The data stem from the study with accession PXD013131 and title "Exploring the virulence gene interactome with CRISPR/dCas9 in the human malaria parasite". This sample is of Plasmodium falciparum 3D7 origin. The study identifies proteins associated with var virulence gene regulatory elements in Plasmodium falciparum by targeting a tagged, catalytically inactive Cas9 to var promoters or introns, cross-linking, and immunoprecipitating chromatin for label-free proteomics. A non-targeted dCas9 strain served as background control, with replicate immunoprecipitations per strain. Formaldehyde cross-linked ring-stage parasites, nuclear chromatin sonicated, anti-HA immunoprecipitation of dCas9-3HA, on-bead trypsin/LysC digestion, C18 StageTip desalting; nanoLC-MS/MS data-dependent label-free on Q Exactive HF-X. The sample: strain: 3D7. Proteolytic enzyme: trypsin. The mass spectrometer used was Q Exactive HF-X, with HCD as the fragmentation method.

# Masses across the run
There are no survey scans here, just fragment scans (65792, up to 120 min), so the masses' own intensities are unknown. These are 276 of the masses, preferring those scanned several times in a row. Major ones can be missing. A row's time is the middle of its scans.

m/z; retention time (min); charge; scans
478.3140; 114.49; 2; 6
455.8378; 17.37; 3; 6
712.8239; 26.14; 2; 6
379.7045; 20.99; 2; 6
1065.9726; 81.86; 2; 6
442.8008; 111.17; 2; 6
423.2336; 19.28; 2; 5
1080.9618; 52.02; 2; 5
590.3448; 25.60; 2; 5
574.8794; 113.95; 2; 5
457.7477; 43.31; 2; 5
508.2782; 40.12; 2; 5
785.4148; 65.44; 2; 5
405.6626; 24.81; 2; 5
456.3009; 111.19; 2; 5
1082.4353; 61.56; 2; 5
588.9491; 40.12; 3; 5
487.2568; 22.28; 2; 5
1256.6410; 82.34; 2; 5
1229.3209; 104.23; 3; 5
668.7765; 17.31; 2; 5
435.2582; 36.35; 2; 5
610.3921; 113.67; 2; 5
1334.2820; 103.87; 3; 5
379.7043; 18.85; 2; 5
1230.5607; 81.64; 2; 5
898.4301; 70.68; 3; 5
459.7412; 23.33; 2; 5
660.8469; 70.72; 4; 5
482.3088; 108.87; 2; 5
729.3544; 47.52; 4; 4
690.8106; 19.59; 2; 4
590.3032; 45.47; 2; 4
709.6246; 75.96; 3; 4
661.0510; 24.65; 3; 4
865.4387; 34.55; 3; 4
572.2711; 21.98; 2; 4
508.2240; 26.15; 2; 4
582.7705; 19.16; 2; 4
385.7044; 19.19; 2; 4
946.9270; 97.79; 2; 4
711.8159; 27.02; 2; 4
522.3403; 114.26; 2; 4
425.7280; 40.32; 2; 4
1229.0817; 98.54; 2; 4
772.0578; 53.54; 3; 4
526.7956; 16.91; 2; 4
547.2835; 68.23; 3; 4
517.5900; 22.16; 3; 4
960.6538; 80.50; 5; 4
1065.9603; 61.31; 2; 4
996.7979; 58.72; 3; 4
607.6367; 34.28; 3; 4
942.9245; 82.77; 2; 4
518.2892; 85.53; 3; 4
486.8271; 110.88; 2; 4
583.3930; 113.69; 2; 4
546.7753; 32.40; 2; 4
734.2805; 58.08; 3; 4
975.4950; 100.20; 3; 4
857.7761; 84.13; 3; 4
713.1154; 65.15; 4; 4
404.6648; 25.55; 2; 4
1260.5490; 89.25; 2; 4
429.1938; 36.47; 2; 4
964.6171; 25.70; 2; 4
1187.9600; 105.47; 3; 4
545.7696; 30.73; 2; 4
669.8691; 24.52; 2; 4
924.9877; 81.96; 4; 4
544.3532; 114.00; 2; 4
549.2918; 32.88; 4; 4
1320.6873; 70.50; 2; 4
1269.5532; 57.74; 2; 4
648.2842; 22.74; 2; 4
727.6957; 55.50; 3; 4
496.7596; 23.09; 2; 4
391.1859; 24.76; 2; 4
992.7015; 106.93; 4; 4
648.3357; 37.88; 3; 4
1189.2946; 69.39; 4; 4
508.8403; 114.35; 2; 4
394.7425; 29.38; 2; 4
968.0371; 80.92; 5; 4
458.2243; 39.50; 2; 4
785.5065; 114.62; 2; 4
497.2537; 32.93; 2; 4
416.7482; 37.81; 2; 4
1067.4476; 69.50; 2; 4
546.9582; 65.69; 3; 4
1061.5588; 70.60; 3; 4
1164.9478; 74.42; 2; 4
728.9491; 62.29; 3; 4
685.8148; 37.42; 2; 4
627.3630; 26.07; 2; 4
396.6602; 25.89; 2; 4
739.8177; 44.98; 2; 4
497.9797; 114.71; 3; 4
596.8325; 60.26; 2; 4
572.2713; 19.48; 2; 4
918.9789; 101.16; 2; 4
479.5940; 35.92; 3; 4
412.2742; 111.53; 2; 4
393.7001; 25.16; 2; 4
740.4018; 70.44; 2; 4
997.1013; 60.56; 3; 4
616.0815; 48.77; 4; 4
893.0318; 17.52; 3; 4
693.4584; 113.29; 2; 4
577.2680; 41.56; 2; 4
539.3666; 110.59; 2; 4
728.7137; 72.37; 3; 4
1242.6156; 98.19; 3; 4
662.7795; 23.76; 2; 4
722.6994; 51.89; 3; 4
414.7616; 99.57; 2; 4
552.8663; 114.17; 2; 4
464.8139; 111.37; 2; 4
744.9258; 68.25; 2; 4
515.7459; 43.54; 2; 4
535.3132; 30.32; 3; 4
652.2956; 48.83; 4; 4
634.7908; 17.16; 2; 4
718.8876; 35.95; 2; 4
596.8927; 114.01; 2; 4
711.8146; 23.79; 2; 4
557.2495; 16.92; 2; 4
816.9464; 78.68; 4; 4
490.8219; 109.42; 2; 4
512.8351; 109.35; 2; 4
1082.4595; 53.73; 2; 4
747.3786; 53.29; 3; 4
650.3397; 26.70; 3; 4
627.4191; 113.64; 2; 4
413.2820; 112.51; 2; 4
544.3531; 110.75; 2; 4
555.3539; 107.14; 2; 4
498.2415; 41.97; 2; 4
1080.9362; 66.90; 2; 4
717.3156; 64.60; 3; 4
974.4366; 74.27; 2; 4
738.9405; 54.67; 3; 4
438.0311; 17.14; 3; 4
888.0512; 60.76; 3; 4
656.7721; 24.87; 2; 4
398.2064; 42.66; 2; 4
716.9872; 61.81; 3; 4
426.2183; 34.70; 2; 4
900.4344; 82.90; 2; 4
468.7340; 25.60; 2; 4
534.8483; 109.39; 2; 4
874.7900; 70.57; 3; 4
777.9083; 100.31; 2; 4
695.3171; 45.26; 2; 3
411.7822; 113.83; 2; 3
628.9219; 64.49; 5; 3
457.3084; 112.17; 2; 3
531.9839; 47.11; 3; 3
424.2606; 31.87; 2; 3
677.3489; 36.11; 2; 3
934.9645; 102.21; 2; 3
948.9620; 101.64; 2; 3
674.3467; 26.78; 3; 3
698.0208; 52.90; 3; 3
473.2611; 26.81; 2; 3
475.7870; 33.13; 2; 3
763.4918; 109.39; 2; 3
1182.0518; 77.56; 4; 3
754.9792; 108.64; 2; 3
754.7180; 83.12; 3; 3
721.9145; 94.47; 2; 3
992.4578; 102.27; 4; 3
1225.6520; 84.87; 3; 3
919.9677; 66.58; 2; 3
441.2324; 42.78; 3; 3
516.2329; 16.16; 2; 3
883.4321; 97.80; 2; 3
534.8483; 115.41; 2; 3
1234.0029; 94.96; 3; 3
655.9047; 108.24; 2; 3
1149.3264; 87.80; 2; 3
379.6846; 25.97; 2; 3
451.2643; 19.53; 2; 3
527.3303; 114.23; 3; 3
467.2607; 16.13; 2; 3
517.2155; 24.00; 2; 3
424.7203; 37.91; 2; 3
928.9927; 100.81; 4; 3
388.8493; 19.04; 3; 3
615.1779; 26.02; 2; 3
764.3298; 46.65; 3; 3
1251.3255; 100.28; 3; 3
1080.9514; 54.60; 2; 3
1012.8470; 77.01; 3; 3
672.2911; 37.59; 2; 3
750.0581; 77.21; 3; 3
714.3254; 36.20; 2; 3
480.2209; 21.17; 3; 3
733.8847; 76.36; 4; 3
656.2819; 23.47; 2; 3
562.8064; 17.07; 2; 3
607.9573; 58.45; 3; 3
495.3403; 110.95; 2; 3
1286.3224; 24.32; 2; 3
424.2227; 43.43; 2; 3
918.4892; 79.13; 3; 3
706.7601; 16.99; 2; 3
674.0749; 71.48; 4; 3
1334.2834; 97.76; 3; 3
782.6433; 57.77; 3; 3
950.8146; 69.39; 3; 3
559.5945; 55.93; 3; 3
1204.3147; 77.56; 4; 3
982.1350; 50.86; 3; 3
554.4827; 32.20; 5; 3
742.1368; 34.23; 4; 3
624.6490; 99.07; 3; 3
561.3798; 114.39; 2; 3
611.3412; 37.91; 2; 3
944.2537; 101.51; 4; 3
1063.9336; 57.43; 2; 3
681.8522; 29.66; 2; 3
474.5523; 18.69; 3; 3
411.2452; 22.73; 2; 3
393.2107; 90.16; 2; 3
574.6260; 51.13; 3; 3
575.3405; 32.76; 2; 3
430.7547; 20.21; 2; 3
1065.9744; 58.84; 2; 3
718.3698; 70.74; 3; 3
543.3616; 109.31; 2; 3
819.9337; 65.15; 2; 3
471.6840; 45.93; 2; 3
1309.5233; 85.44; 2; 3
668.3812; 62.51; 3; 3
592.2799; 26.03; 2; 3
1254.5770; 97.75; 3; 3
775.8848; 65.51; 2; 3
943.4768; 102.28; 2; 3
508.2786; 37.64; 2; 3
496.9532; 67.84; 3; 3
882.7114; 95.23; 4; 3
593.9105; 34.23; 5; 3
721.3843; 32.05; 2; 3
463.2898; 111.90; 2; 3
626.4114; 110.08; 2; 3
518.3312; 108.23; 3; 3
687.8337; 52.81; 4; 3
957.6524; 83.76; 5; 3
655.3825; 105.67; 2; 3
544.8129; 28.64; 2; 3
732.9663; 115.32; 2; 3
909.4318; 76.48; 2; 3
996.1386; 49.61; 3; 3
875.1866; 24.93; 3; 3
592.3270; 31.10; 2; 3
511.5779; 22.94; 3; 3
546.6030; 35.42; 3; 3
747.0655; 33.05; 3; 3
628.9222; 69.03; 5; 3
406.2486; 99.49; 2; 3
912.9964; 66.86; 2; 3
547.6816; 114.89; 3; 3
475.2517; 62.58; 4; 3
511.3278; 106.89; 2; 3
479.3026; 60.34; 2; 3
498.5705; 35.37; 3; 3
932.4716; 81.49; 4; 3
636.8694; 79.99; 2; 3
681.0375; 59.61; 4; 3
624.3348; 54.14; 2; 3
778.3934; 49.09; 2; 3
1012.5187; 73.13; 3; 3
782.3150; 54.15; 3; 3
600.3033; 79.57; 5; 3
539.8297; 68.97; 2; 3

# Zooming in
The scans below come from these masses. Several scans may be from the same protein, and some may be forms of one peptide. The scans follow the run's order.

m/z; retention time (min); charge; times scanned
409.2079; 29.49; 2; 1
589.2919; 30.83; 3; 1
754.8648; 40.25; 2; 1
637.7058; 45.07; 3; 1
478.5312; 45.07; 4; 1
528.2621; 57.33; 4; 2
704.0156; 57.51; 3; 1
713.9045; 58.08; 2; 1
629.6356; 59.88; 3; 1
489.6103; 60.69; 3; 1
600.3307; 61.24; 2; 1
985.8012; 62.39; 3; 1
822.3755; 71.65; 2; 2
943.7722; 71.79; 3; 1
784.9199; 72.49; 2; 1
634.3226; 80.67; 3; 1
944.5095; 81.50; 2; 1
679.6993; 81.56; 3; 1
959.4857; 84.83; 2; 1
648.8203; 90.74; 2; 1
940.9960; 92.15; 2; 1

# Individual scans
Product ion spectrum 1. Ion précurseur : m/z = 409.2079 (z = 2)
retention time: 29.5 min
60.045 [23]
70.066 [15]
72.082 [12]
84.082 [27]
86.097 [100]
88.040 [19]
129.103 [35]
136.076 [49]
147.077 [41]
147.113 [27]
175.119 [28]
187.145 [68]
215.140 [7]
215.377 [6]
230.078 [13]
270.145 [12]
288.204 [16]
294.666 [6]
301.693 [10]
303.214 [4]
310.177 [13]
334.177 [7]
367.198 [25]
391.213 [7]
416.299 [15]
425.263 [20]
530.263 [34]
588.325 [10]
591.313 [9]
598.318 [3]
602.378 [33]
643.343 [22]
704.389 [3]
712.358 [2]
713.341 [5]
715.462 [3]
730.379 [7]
Best candidate: SSLYGYK
Confidence in the match: 99%
Identified fragments: 60.045 a1; 84.082 immonium K-NH3; 86.097 immonium L/I; 129.103 y1-H2O; 136.076 immonium Y; 147.077 a2; 147.113 y1; 270.145 b3-H2O; 310.177 y2; 334.177 LYG internal; 367.198 y3; 530.263 y4; 643.343 y5; 730.379 y6

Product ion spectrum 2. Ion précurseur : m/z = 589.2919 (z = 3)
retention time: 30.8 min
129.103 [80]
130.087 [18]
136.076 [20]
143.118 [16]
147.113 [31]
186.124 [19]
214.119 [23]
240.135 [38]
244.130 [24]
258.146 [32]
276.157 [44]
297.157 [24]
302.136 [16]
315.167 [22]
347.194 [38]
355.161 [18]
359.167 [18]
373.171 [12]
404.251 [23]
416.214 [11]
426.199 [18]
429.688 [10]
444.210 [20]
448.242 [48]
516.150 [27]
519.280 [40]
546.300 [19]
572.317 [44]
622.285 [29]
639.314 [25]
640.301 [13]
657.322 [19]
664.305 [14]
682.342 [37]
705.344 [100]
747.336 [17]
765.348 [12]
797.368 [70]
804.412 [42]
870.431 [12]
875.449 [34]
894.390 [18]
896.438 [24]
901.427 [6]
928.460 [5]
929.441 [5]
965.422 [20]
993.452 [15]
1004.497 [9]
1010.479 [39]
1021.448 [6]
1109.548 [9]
Best candidate: EKDNGLVNVDYDKEK
Confidence in the match: 99%
Identified fragments: 129.103 y1-H2O; 130.087 y1-NH3; 136.076 immonium Y; 147.113 y1; 186.124 VN-CO internal; 214.119 VN internal; 240.135 b2-H2O; 244.130 KD internal; 258.146 b2; 276.157 y2; 355.161 b3-H2O; 373.171 b3; 404.251 y3; 519.280 y4; 639.314 b6-H2O; 640.301 b6-NH3; 657.322 b6; 682.342 y5; 797.368 y6; 870.431 b8; 896.438 y7; 993.452 y8-NH3; 1010.479 y8; 1109.548 y9

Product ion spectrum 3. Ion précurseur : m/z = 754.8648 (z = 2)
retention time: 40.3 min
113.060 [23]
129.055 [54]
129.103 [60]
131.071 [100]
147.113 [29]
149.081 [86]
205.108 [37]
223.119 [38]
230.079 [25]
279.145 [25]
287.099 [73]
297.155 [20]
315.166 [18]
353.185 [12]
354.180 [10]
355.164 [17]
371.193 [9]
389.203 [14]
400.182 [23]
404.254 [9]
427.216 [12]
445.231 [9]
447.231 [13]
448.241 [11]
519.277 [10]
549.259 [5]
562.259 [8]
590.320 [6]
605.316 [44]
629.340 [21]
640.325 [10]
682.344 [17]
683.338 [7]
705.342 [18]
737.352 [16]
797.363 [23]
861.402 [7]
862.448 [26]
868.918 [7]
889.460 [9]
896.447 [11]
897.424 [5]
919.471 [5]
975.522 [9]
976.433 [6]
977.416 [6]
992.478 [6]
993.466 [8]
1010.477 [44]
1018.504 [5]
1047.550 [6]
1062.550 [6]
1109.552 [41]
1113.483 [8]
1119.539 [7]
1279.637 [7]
Relative to scan 2, the neutral mass is about 257.14 Da lighter. The peaks in common include scan 2's y1, y3, y4, y5, y6, y7, y8 and y9. Moved by the same mass: scan 2's b6 to 400.182 (b4 here).
Best candidate: DNGLVNVDYDKEK
Confidence in the match: 99%
Identified fragments: 129.103 y1-H2O; 147.113 y1; 230.079 b2; 287.099 b3; 400.182 b4; 404.254 y3; 519.277 y4; 640.325 y11(2+); 682.344 y5; 797.363 y6; 896.447 y7; 992.478 y8-H2O; 993.466 y8-NH3; 1010.477 y8; 1109.552 y9; 1279.637 y11

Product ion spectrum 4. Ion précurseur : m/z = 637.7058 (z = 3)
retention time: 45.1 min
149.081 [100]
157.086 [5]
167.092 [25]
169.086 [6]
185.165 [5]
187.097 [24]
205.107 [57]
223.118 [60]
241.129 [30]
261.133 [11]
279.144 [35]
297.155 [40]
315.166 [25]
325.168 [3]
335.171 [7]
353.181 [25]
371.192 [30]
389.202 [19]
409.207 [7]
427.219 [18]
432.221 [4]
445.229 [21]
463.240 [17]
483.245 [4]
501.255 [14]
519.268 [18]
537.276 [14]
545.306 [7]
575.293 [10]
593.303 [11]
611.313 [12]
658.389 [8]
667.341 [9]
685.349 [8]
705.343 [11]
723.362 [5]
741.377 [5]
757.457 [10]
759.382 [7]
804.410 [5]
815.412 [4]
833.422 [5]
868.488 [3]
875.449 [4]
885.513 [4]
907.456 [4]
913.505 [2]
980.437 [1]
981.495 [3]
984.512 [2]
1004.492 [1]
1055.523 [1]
Best candidate: IKDKVNTNLQVILNGGGK
Confidence in the match: 90%
Identified fragments: 432.221 y5; 545.306 y6; 658.389 y7; 757.457 y8; 868.488 y9-NH3; 885.513 y9; 913.505 b8

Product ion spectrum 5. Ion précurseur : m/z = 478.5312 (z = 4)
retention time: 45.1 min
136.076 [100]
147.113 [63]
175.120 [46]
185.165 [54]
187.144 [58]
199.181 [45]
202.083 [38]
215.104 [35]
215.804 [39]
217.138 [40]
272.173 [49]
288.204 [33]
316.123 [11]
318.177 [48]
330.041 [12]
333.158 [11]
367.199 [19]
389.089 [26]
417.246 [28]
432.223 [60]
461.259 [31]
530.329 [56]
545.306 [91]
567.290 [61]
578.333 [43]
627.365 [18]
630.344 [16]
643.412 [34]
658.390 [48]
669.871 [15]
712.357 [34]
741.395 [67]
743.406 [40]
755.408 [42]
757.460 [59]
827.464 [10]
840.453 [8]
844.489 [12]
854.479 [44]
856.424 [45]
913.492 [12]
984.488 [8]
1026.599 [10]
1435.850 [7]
The same neutral mass as scan 4, at another charge and at about the same time. The peaks in common include that scan's y5, y6, y7 and y8.
Best candidate: IKDKVNTNLQVILNGGGK
Confidence in the match: 99%
Identified fragments: 147.113 y1; 318.177 y4; 432.223 y5; 545.306 y6; 627.365 b11(2+); 658.390 y7; 757.460 y8; 1026.599 b9

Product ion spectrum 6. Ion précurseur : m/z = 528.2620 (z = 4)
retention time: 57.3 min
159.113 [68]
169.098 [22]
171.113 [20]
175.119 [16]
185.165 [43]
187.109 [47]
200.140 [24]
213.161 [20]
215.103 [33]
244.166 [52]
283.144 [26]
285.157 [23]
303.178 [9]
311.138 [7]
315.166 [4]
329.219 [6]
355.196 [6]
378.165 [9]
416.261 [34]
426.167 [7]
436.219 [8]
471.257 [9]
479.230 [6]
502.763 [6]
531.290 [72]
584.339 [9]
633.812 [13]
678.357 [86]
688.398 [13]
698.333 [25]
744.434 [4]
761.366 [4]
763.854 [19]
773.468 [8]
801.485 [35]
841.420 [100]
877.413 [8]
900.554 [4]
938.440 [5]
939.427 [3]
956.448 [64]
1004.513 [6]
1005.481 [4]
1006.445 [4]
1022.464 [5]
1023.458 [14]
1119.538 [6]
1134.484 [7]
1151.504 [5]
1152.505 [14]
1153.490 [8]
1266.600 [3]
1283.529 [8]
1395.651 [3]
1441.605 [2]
Best candidate: SVGINIMEFDEMSRKEPK
Confidence in the match: 99%
Identified fragments: 159.113 a2; 169.098 b2-H2O; 187.109 b2; 244.166 y2; 285.157 GIN internal; 355.196 y3-H2O; 471.257 b5; 502.763 y8(2+); 584.339 b6; 633.812 y10(2+); 698.333 y11(2+); 744.434 y6; 763.854 y12(2+); 877.413 y14(2+); 1004.513 y8; 1119.538 y9; 1266.600 y10; 1395.651 y11

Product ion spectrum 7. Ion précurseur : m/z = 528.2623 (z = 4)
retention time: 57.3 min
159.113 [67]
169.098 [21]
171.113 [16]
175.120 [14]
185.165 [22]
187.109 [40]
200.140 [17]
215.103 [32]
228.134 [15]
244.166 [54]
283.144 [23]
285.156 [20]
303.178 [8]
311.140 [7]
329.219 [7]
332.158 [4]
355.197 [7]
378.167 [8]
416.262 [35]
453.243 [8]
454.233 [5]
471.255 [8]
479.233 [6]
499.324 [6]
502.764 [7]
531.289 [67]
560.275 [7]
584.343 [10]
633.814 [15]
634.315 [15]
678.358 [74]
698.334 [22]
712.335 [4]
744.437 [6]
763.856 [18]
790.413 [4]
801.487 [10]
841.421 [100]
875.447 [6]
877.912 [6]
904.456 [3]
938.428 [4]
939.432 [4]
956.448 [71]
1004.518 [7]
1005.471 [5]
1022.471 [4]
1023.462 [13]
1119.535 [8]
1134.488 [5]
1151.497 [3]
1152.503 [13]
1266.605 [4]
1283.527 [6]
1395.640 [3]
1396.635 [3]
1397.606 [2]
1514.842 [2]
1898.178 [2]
Same precursor as scan 6 and at about the same time. Recurring here: that scan's y8, y8(2+), y9, y10, y10(2+), y11, y11(2+) and y12(2+).
Best candidate: SVGINIMEFDEMSRKEPK
Confidence in the match: 99%
Identified fragments: 159.113 a2; 169.098 b2-H2O; 187.109 b2; 244.166 y2; 285.156 GIN internal; 355.197 y3-H2O; 453.243 b5-H2O; 454.233 b5-NH3; 471.255 b5; 502.764 y8(2+); 560.275 y9(2+); 584.343 b6; 633.814 y10(2+); 634.315 y10(2+) iso1; 698.334 y11(2+); 744.437 y6; 763.856 y12(2+); 1004.518 y8; 1119.535 y9; 1266.605 y10; 1395.640 y11; 1396.635 y11 iso1

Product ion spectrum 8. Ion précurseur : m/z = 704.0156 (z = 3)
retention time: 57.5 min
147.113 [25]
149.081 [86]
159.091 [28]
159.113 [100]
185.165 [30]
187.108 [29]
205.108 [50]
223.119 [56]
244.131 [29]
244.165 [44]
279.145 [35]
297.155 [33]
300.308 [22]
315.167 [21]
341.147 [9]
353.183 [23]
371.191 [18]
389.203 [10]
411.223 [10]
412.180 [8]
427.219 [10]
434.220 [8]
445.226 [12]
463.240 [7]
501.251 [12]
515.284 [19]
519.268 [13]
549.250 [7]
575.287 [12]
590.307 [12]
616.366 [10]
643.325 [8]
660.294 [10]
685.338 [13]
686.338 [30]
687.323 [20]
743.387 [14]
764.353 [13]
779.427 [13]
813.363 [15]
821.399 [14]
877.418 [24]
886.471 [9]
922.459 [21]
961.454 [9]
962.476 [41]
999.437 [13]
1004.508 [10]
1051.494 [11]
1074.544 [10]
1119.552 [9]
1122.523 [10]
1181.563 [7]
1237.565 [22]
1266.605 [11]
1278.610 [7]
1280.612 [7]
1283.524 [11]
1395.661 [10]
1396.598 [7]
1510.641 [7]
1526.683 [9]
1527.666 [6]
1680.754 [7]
The same neutral mass as scan 7, at another charge and at about the same time. The peaks in common include scan 7's b2, y2, y8, y9, y10 and y11.
Best candidate: SVGINIMEFDEMSRKEPK
Confidence in the match: 99%
Identified fragments: 147.113 y1; 159.113 a2; 187.108 b2; 244.131 b3; 244.165 y2; 877.418 y14(2+); 962.476 y16(2+); 1004.508 y8; 1119.552 y9; 1266.605 y10; 1395.661 y11; 1526.683 y12

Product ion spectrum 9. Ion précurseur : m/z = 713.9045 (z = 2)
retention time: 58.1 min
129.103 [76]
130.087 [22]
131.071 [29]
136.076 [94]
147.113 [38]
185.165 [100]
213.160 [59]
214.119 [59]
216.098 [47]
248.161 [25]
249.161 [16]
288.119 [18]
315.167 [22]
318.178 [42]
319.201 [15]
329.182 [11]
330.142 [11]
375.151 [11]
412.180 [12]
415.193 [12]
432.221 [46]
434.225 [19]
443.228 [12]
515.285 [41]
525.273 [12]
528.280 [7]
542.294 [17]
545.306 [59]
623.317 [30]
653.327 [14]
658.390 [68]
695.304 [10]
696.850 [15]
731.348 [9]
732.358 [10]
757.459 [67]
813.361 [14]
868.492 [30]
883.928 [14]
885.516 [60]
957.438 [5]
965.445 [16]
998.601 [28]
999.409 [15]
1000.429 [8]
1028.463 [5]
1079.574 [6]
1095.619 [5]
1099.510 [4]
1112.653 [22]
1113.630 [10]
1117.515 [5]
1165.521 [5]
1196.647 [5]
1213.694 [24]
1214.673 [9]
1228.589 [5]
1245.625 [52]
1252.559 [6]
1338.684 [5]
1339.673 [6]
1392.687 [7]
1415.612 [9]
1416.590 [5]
Relative to scan 4, this peptide measures about 484.30 Da lighter. The peaks in common include that scan's y5, y6, y7, y8 and y9.
Best candidate: VNTNLQVILNGGGK
Confidence in the match: 99%
Identified fragments: 129.103 y1-H2O; 130.087 y1-NH3; 147.113 y1; 185.165 VI-CO internal; 213.160 VI internal; 214.119 b2; 216.098 NT internal; 315.167 b3; 318.178 y4; 329.182 TNL internal; 330.142 NTN internal; 412.180 b4-NH3; 415.193 y5-NH3; 432.221 y5; 443.228 NTNL internal; 525.273 b5-NH3; 528.280 y6-NH3; 542.294 b5; 545.306 y6; 653.327 b6-NH3; 658.390 y7; 757.459 y8; 868.492 y9-NH3; 885.516 y9; 998.601 y10; 1095.619 y11-NH3; 1112.653 y11; 1213.694 y12

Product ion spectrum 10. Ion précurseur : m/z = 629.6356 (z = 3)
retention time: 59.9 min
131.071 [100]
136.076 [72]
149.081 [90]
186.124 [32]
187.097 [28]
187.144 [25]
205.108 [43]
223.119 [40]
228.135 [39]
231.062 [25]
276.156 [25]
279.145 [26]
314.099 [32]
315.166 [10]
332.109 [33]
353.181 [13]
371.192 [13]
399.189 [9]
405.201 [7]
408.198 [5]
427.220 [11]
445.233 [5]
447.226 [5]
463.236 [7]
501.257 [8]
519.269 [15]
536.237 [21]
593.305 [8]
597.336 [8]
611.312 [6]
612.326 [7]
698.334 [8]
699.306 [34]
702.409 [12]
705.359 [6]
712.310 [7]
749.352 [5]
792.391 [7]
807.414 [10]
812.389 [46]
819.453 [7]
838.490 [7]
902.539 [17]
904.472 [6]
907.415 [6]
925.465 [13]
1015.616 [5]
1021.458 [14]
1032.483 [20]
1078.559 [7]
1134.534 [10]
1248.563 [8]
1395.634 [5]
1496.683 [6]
Best candidate: LNYTFNLNDSWKDEK
Confidence in the match: 99%
Identified fragments: 136.076 immonium Y; 228.135 b2; 276.156 y2; 353.181 y5(2+); 519.269 y4; 698.334 y11(2+); 705.359 y5; 792.391 y6; 907.415 y7; 1021.458 y8; 1134.534 y9; 1248.563 y10; 1395.634 y11; 1496.683 y12
Looks chimeric with: DDTILYMEEK, 2+, precursor 628.79. Ions: 231.062 b2; 332.109 b3; 536.237 y4; 699.306 y5; 812.389 y6; 925.465 y7

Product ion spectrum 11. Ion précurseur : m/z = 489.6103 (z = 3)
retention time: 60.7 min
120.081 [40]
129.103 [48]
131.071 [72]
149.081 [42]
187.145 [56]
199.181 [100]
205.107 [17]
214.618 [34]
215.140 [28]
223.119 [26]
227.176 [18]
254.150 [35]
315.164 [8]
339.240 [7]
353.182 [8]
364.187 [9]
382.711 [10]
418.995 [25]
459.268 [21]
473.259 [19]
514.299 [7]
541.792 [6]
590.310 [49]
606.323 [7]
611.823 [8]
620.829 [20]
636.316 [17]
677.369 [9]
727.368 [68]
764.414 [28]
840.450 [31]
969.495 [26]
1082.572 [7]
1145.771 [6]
Best candidate: ILGTLELHMNGLR
Confidence in the match: 99%
Identified fragments: 187.145 TL-CO internal; 199.181 a2; 215.140 TL internal; 227.176 b2; 364.187 y6(2+); 459.268 y4; 541.792 y9(2+); 590.310 y5; 611.823 y11-H2O(2+); 620.829 y11(2+); 677.369 y12(2+); 727.368 y6; 840.450 y7; 969.495 y8; 1082.572 y9

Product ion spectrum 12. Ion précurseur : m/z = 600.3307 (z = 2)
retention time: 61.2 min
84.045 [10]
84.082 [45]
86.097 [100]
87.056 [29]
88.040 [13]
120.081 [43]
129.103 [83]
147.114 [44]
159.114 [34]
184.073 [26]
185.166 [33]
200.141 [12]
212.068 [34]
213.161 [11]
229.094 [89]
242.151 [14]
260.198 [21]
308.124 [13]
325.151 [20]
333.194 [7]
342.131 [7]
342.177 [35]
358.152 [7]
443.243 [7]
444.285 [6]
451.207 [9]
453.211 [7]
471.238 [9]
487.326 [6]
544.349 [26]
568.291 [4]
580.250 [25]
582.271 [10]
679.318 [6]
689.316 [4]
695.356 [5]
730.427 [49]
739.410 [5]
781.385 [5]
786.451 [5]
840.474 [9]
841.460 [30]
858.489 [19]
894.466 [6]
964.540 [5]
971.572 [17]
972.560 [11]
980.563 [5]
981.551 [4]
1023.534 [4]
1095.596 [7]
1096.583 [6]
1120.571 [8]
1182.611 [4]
Best candidate: NNLQWGNILK
Confidence in the match: 99%
Identified fragments: 84.045 immonium Q-NH3; 84.082 immonium K-NH3; 86.097 immonium L/I; 87.056 a1; 129.103 y1-H2O; 147.114 y1; 212.068 b2-NH3; 229.094 b2; 242.151 LQ internal; 260.198 y2; 325.151 b3-NH3; 342.177 b3; 358.152 WGN internal; 453.211 b4-NH3; 471.238 WGNI internal; 487.326 y4; 544.349 y5; 730.427 y6; 841.460 y7-NH3; 858.489 y7; 971.572 y8

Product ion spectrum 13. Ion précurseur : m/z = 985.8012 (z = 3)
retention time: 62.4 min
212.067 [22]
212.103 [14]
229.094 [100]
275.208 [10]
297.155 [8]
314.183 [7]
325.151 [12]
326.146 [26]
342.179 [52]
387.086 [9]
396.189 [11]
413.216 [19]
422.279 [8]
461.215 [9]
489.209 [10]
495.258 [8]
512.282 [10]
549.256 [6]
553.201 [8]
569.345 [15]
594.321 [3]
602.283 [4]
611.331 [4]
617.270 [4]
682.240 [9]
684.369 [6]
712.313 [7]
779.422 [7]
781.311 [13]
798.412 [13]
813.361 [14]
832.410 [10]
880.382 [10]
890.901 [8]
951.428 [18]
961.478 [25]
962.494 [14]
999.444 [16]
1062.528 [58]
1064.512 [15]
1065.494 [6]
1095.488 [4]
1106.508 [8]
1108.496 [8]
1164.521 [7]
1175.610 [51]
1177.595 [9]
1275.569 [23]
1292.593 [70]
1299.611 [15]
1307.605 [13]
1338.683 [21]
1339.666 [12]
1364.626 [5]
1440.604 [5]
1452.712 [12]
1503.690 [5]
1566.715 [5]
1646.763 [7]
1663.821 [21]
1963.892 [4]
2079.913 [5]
Best candidate: NNIAVVEHDNGEPNNYLTYNDFFKK
Confidence in the match: 99%
Identified fragments: 212.067 b2-NH3; 212.103 PN internal; 229.094 b2; 275.208 y2; 314.183 a3; 325.151 b3-NH3; 326.146 PNN internal; 342.179 b3; 396.189 b4-NH3; 413.216 b4; 422.279 y3; 489.209 PNNY internal; 495.258 b5-NH3; 512.282 b5; 569.345 y4; 594.321 b6-NH3; 684.369 y5; 798.412 y6; 832.410 y13(2+); 890.901 b16(2+); 961.478 y7; 1062.528 y8; 1106.508 b10; 1108.496 y18(2+); 1164.521 y19-NH3(2+); 1175.610 y9; 1275.569 b12-NH3; 1292.593 b12; 1307.605 y22(2+); 1338.683 y10; 1452.712 y11; 1503.690 b14; 1646.763 y13-NH3; 1663.821 y13; 1963.892 y16

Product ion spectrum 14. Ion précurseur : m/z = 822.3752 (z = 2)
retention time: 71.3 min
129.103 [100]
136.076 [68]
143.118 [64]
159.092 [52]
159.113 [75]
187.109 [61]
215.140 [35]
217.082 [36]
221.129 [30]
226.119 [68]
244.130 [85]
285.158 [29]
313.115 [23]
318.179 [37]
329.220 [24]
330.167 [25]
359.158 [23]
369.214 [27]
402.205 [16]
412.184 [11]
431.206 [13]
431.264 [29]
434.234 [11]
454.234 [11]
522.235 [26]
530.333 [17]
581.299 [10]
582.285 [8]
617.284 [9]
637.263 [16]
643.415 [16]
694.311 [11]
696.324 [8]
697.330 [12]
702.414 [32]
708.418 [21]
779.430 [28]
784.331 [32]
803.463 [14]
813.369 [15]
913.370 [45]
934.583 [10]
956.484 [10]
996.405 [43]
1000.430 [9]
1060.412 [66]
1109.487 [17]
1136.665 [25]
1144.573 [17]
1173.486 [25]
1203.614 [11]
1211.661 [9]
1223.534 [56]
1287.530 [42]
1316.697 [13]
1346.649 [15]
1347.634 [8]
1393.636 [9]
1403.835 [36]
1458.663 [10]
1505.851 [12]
Relative to scan 8, the neutral mass is about 466.29 Da lighter. The peaks in common include that scan's b2 and b3. Shifted by that mass: that scan's y12 to 1060.412 (y8 here).
Best candidate: SVGINIM(ox)EFDEMSR
Confidence in the match: 99%
Identified fragments: 159.113 a2; 187.109 b2; 226.119 b3-H2O; 244.130 b3; 285.158 GIN internal; 454.234 b5-NH3; 522.235 y4; 637.263 y5; 784.331 y6; 813.369 prec-H2O(2+); 913.370 y7; 996.405 y8-CH4SO; 1060.412 y8; 1173.486 y9; 1223.534 y10-CH4SO; 1287.530 y10; 1393.636 y12-CH4SO

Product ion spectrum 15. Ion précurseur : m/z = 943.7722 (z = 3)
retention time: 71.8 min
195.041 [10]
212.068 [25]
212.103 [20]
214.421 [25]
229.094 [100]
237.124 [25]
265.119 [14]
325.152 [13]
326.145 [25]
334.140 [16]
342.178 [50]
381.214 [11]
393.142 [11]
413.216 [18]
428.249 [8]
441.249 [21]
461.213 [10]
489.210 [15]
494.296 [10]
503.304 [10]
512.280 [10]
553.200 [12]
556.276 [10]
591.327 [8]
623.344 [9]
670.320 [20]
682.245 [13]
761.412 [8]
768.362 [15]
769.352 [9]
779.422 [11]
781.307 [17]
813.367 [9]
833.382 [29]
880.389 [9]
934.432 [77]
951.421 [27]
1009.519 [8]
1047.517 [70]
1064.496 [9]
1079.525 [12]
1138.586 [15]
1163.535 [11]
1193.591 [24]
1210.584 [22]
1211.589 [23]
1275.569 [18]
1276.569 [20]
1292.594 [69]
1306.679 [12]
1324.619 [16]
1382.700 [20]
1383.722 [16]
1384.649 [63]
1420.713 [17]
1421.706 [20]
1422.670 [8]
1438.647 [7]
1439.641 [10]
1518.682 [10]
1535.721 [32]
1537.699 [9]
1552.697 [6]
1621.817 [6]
Best candidate: NNIAVVEHDNGEPNNYLTYNDFFK isolated at M+2
Confidence in the match: 99%
Identified fragments: 212.068 b2-NH3; 212.103 PN internal; 229.094 b2; 237.124 TY-CO internal; 265.119 TY internal; 325.152 b3-NH3; 326.145 PNN internal; 342.178 b3; 393.142 YND internal; 413.216 b4; 441.249 y3; 489.210 PNNY internal; 512.280 b5; 556.276 y4; 670.320 y5; 768.362 y12(2+); 833.382 y6; 934.432 y7; 1047.517 y8; 1163.535 b11; 1210.584 y9; 1211.589 y9 iso1; 1275.569 b12-NH3; 1276.569 b12-NH3 iso1; 1292.594 b12; 1324.619 y10; 1438.647 y11; 1439.641 y11 iso1; 1518.682 y12-NH3; 1535.721 y12

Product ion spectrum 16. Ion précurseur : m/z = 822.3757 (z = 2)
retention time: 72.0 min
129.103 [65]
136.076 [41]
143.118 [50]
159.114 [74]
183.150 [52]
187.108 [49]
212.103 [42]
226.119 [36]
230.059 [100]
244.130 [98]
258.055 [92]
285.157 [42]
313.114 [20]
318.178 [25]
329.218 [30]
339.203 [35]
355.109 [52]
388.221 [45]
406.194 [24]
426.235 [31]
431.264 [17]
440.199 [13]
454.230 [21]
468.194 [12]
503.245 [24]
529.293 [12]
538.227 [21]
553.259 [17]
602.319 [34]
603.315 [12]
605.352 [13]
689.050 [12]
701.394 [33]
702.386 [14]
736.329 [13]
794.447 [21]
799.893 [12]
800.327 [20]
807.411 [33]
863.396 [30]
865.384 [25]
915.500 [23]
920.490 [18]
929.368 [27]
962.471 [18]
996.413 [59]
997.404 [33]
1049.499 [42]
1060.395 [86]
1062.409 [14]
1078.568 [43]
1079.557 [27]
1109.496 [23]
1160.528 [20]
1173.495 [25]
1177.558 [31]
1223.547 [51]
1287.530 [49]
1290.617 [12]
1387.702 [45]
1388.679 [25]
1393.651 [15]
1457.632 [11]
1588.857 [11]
The same precursor as scan 14. A modification may sit on another residue here, which would move the fragments between the two sites. Recurring here: that scan's b2, b3, y9 and y10.
Best candidate: SVGINIMEFDEM(ox)SR
Confidence in the match: 99%
Identified fragments: 159.114 a2; 187.108 b2; 226.119 b3-H2O; 244.130 b3; 285.157 GIN internal; 339.203 b4-H2O; 454.230 b5-NH3; 538.227 y4; 736.329 y6-CH4SO; 800.327 y6; 929.368 y7; 996.413 y8-CH4SO; 1109.496 y9-CH4SO; 1173.495 y9; 1287.530 y10; 1393.651 y12-CH4SO; 1457.632 y12

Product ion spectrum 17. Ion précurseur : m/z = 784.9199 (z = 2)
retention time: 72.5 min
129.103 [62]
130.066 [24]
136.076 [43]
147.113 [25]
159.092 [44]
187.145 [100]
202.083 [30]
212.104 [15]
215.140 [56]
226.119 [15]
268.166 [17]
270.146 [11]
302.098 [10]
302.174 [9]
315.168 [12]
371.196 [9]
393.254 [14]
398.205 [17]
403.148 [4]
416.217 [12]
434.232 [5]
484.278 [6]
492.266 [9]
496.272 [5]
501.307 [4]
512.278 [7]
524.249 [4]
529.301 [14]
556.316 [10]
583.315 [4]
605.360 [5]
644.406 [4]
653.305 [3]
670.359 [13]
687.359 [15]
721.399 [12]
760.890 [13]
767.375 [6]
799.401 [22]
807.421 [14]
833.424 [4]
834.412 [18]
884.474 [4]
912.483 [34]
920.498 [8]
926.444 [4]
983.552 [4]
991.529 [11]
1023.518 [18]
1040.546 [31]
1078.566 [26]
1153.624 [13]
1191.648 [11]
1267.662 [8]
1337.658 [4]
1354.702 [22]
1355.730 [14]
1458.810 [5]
Best candidate: TLSNIQIENYFVK
Confidence in the match: 99%
Identified fragments: 129.103 y1-H2O; 136.076 immonium Y; 147.113 y1; 187.145 a2; 202.083 SN internal; 215.140 b2; 302.174 b3; 315.168 LSN internal; 371.196 QIE internal; 393.254 y3; 398.205 b4-H2O; 416.217 b4; 484.278 IQIE internal; 501.307 a5; 512.278 b5-NH3; 524.249 NYFV internal; 529.301 b5; 556.316 y4; 670.359 y5; 799.401 y6; 912.483 y7; 1023.518 y8-NH3; 1040.546 y8; 1153.624 y9; 1267.662 y10; 1354.702 y11

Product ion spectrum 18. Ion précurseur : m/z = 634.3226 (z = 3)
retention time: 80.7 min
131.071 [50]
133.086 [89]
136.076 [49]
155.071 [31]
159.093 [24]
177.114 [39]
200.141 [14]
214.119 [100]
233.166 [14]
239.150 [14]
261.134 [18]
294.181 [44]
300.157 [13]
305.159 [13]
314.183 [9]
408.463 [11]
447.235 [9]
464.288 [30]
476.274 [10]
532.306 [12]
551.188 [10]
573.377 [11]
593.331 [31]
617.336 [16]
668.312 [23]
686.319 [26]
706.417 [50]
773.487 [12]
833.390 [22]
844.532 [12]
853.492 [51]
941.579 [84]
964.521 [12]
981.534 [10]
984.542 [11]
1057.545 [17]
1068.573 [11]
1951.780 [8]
Best candidate: KANNNGSFSQFLEGLFK
Confidence in the match: 99%
Identified fragments: 200.141 b2; 294.181 y2; 300.157 LEG internal; 314.183 b3; 464.288 y4; 593.331 y5; 668.312 b7-H2O; 686.319 b7; 706.417 y6; 833.390 b8; 853.492 y7; 964.521 y8-NH3; 981.534 y8; 1068.573 y9

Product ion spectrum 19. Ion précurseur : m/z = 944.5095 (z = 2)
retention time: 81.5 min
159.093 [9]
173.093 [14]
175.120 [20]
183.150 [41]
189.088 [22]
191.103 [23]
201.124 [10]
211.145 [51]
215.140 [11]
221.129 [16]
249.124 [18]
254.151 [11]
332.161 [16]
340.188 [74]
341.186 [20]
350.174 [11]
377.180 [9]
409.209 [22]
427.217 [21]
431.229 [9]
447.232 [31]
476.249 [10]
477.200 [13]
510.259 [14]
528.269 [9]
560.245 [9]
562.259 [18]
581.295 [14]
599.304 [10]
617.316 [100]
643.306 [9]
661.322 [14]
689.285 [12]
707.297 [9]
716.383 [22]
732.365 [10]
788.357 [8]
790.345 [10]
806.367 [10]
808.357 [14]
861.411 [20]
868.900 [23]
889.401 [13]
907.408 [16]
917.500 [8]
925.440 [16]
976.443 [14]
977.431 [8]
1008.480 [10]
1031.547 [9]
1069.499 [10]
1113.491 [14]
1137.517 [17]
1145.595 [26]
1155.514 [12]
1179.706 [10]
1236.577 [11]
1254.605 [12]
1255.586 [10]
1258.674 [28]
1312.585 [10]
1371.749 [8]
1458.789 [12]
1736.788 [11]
Best candidate: TGISASILNNAASVIVSDR
Confidence in the match: 90%
Identified fragments: 175.120 y1; 254.151 b3-H2O; 341.186 b4-H2O; 377.180 y3; 476.249 y4; 917.500 y9; 1031.547 y10; 1145.595 y11; 1258.674 y12; 1371.749 y13; 1458.789 y14

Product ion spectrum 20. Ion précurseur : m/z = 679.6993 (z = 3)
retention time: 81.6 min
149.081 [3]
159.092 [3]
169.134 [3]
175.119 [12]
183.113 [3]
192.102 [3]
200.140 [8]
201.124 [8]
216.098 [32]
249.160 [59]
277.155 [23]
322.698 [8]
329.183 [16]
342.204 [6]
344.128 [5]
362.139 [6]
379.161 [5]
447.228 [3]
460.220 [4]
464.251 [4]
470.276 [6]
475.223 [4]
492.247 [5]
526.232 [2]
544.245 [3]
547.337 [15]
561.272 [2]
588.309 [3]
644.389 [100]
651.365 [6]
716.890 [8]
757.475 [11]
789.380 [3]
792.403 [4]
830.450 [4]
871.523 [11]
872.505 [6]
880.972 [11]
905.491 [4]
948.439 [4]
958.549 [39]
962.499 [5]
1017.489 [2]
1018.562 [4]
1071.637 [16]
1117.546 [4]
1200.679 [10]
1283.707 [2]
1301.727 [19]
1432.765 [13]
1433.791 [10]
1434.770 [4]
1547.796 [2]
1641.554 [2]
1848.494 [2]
Best candidate: IYTNIMTEISNLPPFKR
Confidence in the match: 99%
Identified fragments: 175.119 y1; 183.113 IS-H2O internal; 201.124 IS internal; 216.098 TN internal; 249.160 a2; 277.155 b2; 322.698 y5(2+); 329.183 TNI internal; 344.128 MTE-H2O internal; 362.139 MTE internal; 379.161 YTN internal; 460.220 TNIM internal; 464.251 a4; 470.276 PPFK internal; 475.223 b4-NH3; 492.247 b4; 547.337 y4; 588.309 b5-NH3; 644.389 y5; 651.365 y11(2+); 716.890 y12(2+); 757.475 y6; 830.450 y14(2+); 871.523 y7; 880.972 y15(2+); 958.549 y8; 962.499 y16(2+); 1071.637 y9; 1200.679 y10; 1283.707 y11-H2O; 1301.727 y11; 1432.765 y12

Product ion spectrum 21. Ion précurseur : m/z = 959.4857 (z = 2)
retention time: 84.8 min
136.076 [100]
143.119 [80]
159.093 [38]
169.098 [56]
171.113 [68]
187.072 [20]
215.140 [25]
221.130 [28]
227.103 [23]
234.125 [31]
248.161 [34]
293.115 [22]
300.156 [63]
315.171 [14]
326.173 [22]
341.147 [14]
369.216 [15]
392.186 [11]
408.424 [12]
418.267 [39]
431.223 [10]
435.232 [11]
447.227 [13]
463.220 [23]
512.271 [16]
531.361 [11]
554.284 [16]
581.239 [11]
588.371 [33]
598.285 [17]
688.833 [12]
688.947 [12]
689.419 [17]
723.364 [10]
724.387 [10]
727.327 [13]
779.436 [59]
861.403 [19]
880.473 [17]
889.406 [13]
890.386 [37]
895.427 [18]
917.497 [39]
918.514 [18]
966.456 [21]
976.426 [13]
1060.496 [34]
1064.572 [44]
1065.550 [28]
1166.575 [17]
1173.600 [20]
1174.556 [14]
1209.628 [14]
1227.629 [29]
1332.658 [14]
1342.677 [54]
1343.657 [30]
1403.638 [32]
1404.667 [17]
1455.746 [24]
Best candidate: GIEYLDYFNNTGIGITK
Confidence in the match: 99%
Identified fragments: 136.076 immonium Y; 143.119 a2; 171.113 b2; 215.140 IT internal; 248.161 y2; 293.115 EY internal; 300.156 b3; 418.267 y4; 463.220 b4; 588.371 y6; 689.419 y7; 917.497 y9; 1064.572 y10; 1209.628 y11-H2O; 1227.629 y11; 1342.677 y12; 1455.746 y13

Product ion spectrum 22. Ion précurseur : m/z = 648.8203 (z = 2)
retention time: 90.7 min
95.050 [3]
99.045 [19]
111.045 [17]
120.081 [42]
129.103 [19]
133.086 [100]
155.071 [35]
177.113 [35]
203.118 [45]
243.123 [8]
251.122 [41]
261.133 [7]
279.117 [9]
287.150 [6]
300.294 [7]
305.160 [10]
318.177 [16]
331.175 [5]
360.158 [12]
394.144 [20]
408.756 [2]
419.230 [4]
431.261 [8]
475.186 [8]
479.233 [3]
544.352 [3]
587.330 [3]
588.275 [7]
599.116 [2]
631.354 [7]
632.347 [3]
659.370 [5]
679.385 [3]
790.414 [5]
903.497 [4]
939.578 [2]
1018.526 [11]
Best candidate: FMDIMDIIGKN
Confidence in the match: 99%
Identified fragments: 120.081 immonium F; 251.122 a2; 279.117 b2; 318.177 y3; 360.158 MDI internal; 394.144 b3; 431.261 y4; 475.186 DIMD internal; 544.352 y5; 659.370 y6; 790.414 y7; 903.497 y8; 1018.526 y9

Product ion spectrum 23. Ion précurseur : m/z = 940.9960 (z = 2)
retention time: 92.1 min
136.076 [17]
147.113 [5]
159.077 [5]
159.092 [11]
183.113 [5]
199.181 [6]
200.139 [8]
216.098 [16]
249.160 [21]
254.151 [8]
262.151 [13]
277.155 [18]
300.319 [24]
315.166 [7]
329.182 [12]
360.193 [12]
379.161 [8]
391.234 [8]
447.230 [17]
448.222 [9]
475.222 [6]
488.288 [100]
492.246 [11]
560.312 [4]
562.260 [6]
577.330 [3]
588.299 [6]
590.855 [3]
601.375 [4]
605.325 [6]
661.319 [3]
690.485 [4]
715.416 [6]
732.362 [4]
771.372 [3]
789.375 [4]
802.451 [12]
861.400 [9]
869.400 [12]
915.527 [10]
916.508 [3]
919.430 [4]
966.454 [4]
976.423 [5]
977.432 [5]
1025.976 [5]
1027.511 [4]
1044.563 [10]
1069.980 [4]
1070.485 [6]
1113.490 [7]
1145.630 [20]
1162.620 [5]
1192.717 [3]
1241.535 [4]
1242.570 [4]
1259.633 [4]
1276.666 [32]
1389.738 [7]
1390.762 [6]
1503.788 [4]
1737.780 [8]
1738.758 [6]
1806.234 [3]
Compared with scan 20, the neutral mass is about 156.10 Da lighter. Recurring here: that scan's b2 and b4. Moved by the same mass: that scan's y4 to 391.234 (y3 here), y5 to 488.288 (y4 here), y6 to 601.375 (y5 here), y7 to 715.416 (y6 here), y8 to 802.451 (y7 here).
Best candidate: IYTNIMTEISNLPPFK
Confidence in the match: 99%
Identified fragments: 136.076 immonium Y; 147.113 y1; 216.098 TN internal; 249.160 a2; 277.155 b2; 315.166 ISN internal; 329.182 TNI internal; 360.193 b3-H2O; 379.161 YTN internal; 391.234 y3; 475.222 b4-NH3; 488.288 y4; 492.246 b4; 588.299 b5-NH3; 601.375 y5; 605.325 b5; 715.416 y6; 802.451 y7; 915.527 y8; 966.454 b8; 1044.563 y9; 1145.630 y10; 1259.633 y11-NH3; 1276.666 y11; 1389.738 y12; 1503.788 y13

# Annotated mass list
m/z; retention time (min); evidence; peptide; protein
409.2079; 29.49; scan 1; SSLYGYK; Acyl-CoA synthetase (Q8I6Z1)
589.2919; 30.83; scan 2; EKDNGLVNVDYDKEK; Acyl-CoA synthetase (Q8I6Z1)
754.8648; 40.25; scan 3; DNGLVNVDYDKEK; Acyl-CoA synthetase (Q8I6Z1)
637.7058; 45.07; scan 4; IKDKVNTNLQVILNGGGK; Acyl-CoA synthetase (Q8I6Z1)
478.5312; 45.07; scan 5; IKDKVNTNLQVILNGGGK; Acyl-CoA synthetase (Q8I6Z1)
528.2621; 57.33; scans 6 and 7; SVGINIMEFDEMSRKEPK; Acyl-CoA synthetase (Q8I6Z1)
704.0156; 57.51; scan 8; SVGINIMEFDEMSRKEPK; Acyl-CoA synthetase (Q8I6Z1)
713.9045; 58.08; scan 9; VNTNLQVILNGGGK; Acyl-CoA synthetase (Q8I6Z1)
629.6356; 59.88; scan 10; LNYTFNLNDSWKDEK; CLPTM1 domain-containing protein, putative (Q8IHZ2)
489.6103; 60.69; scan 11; ILGTLELHMNGLR; FACT complex subunit (Q8I3T4)
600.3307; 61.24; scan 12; NNLQWGNILK; FACT complex subunit (Q8I3T4)
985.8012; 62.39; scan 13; NNIAVVEHDNGEPNNYLTYNDFFKK; Acyl-CoA synthetase (Q8I6Z1)
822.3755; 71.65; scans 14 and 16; SVGINIMEFDEM(ox)SR; Acyl-CoA synthetase (Q8I6Z1)
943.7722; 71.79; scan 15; NNIAVVEHDNGEPNNYLTYNDFFK isolated at M+2; Acyl-CoA synthetase (Q8I6Z1)
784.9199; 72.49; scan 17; TLSNIQIENYFVK; FACT complex subunit (Q8I3T4)
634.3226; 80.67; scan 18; KANNNGSFSQFLEGLFK; Acyl-CoA synthetase (Q8I6Z1)
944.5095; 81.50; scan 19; TGISASILNNAASVIVSDR; FACT complex subunit (Q8I3T4)
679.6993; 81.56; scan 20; IYTNIMTEISNLPPFKR; Acyl-CoA synthetase (Q8I6Z1)
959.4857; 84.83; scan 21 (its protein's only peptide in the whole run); GIEYLDYFNNTGIGITK; Phospholipase, putative (C6KTC8) (rests on one peptide)
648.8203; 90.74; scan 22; FMDIMDIIGKN; Uncharacterized protein (Q8IJX6)
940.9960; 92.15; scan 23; IYTNIMTEISNLPPFK; Acyl-CoA synthetase (Q8I6Z1)

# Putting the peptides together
- Scans 1, 2, 3, 4, 5, 6, 7, 8, 9, 13, 14, 15, 16, 18, 20 and 23: 12 peptides of Acyl-CoA synthetase (PF3D7_0731600, Q8I6Z1). These scans cover residues 56-62, 77-101, 234-248, 261-278, 391-407, 418-434 and 439-456 of its 811 residues.
- Scans 11, 12, 17 and 19: 4 peptides of FACT complex subunit (PF3D7_0517400, Q8I3T4). These scans cover residues 343-355, 550-568, 789-801 and 1014-1023 of its 1141 residues.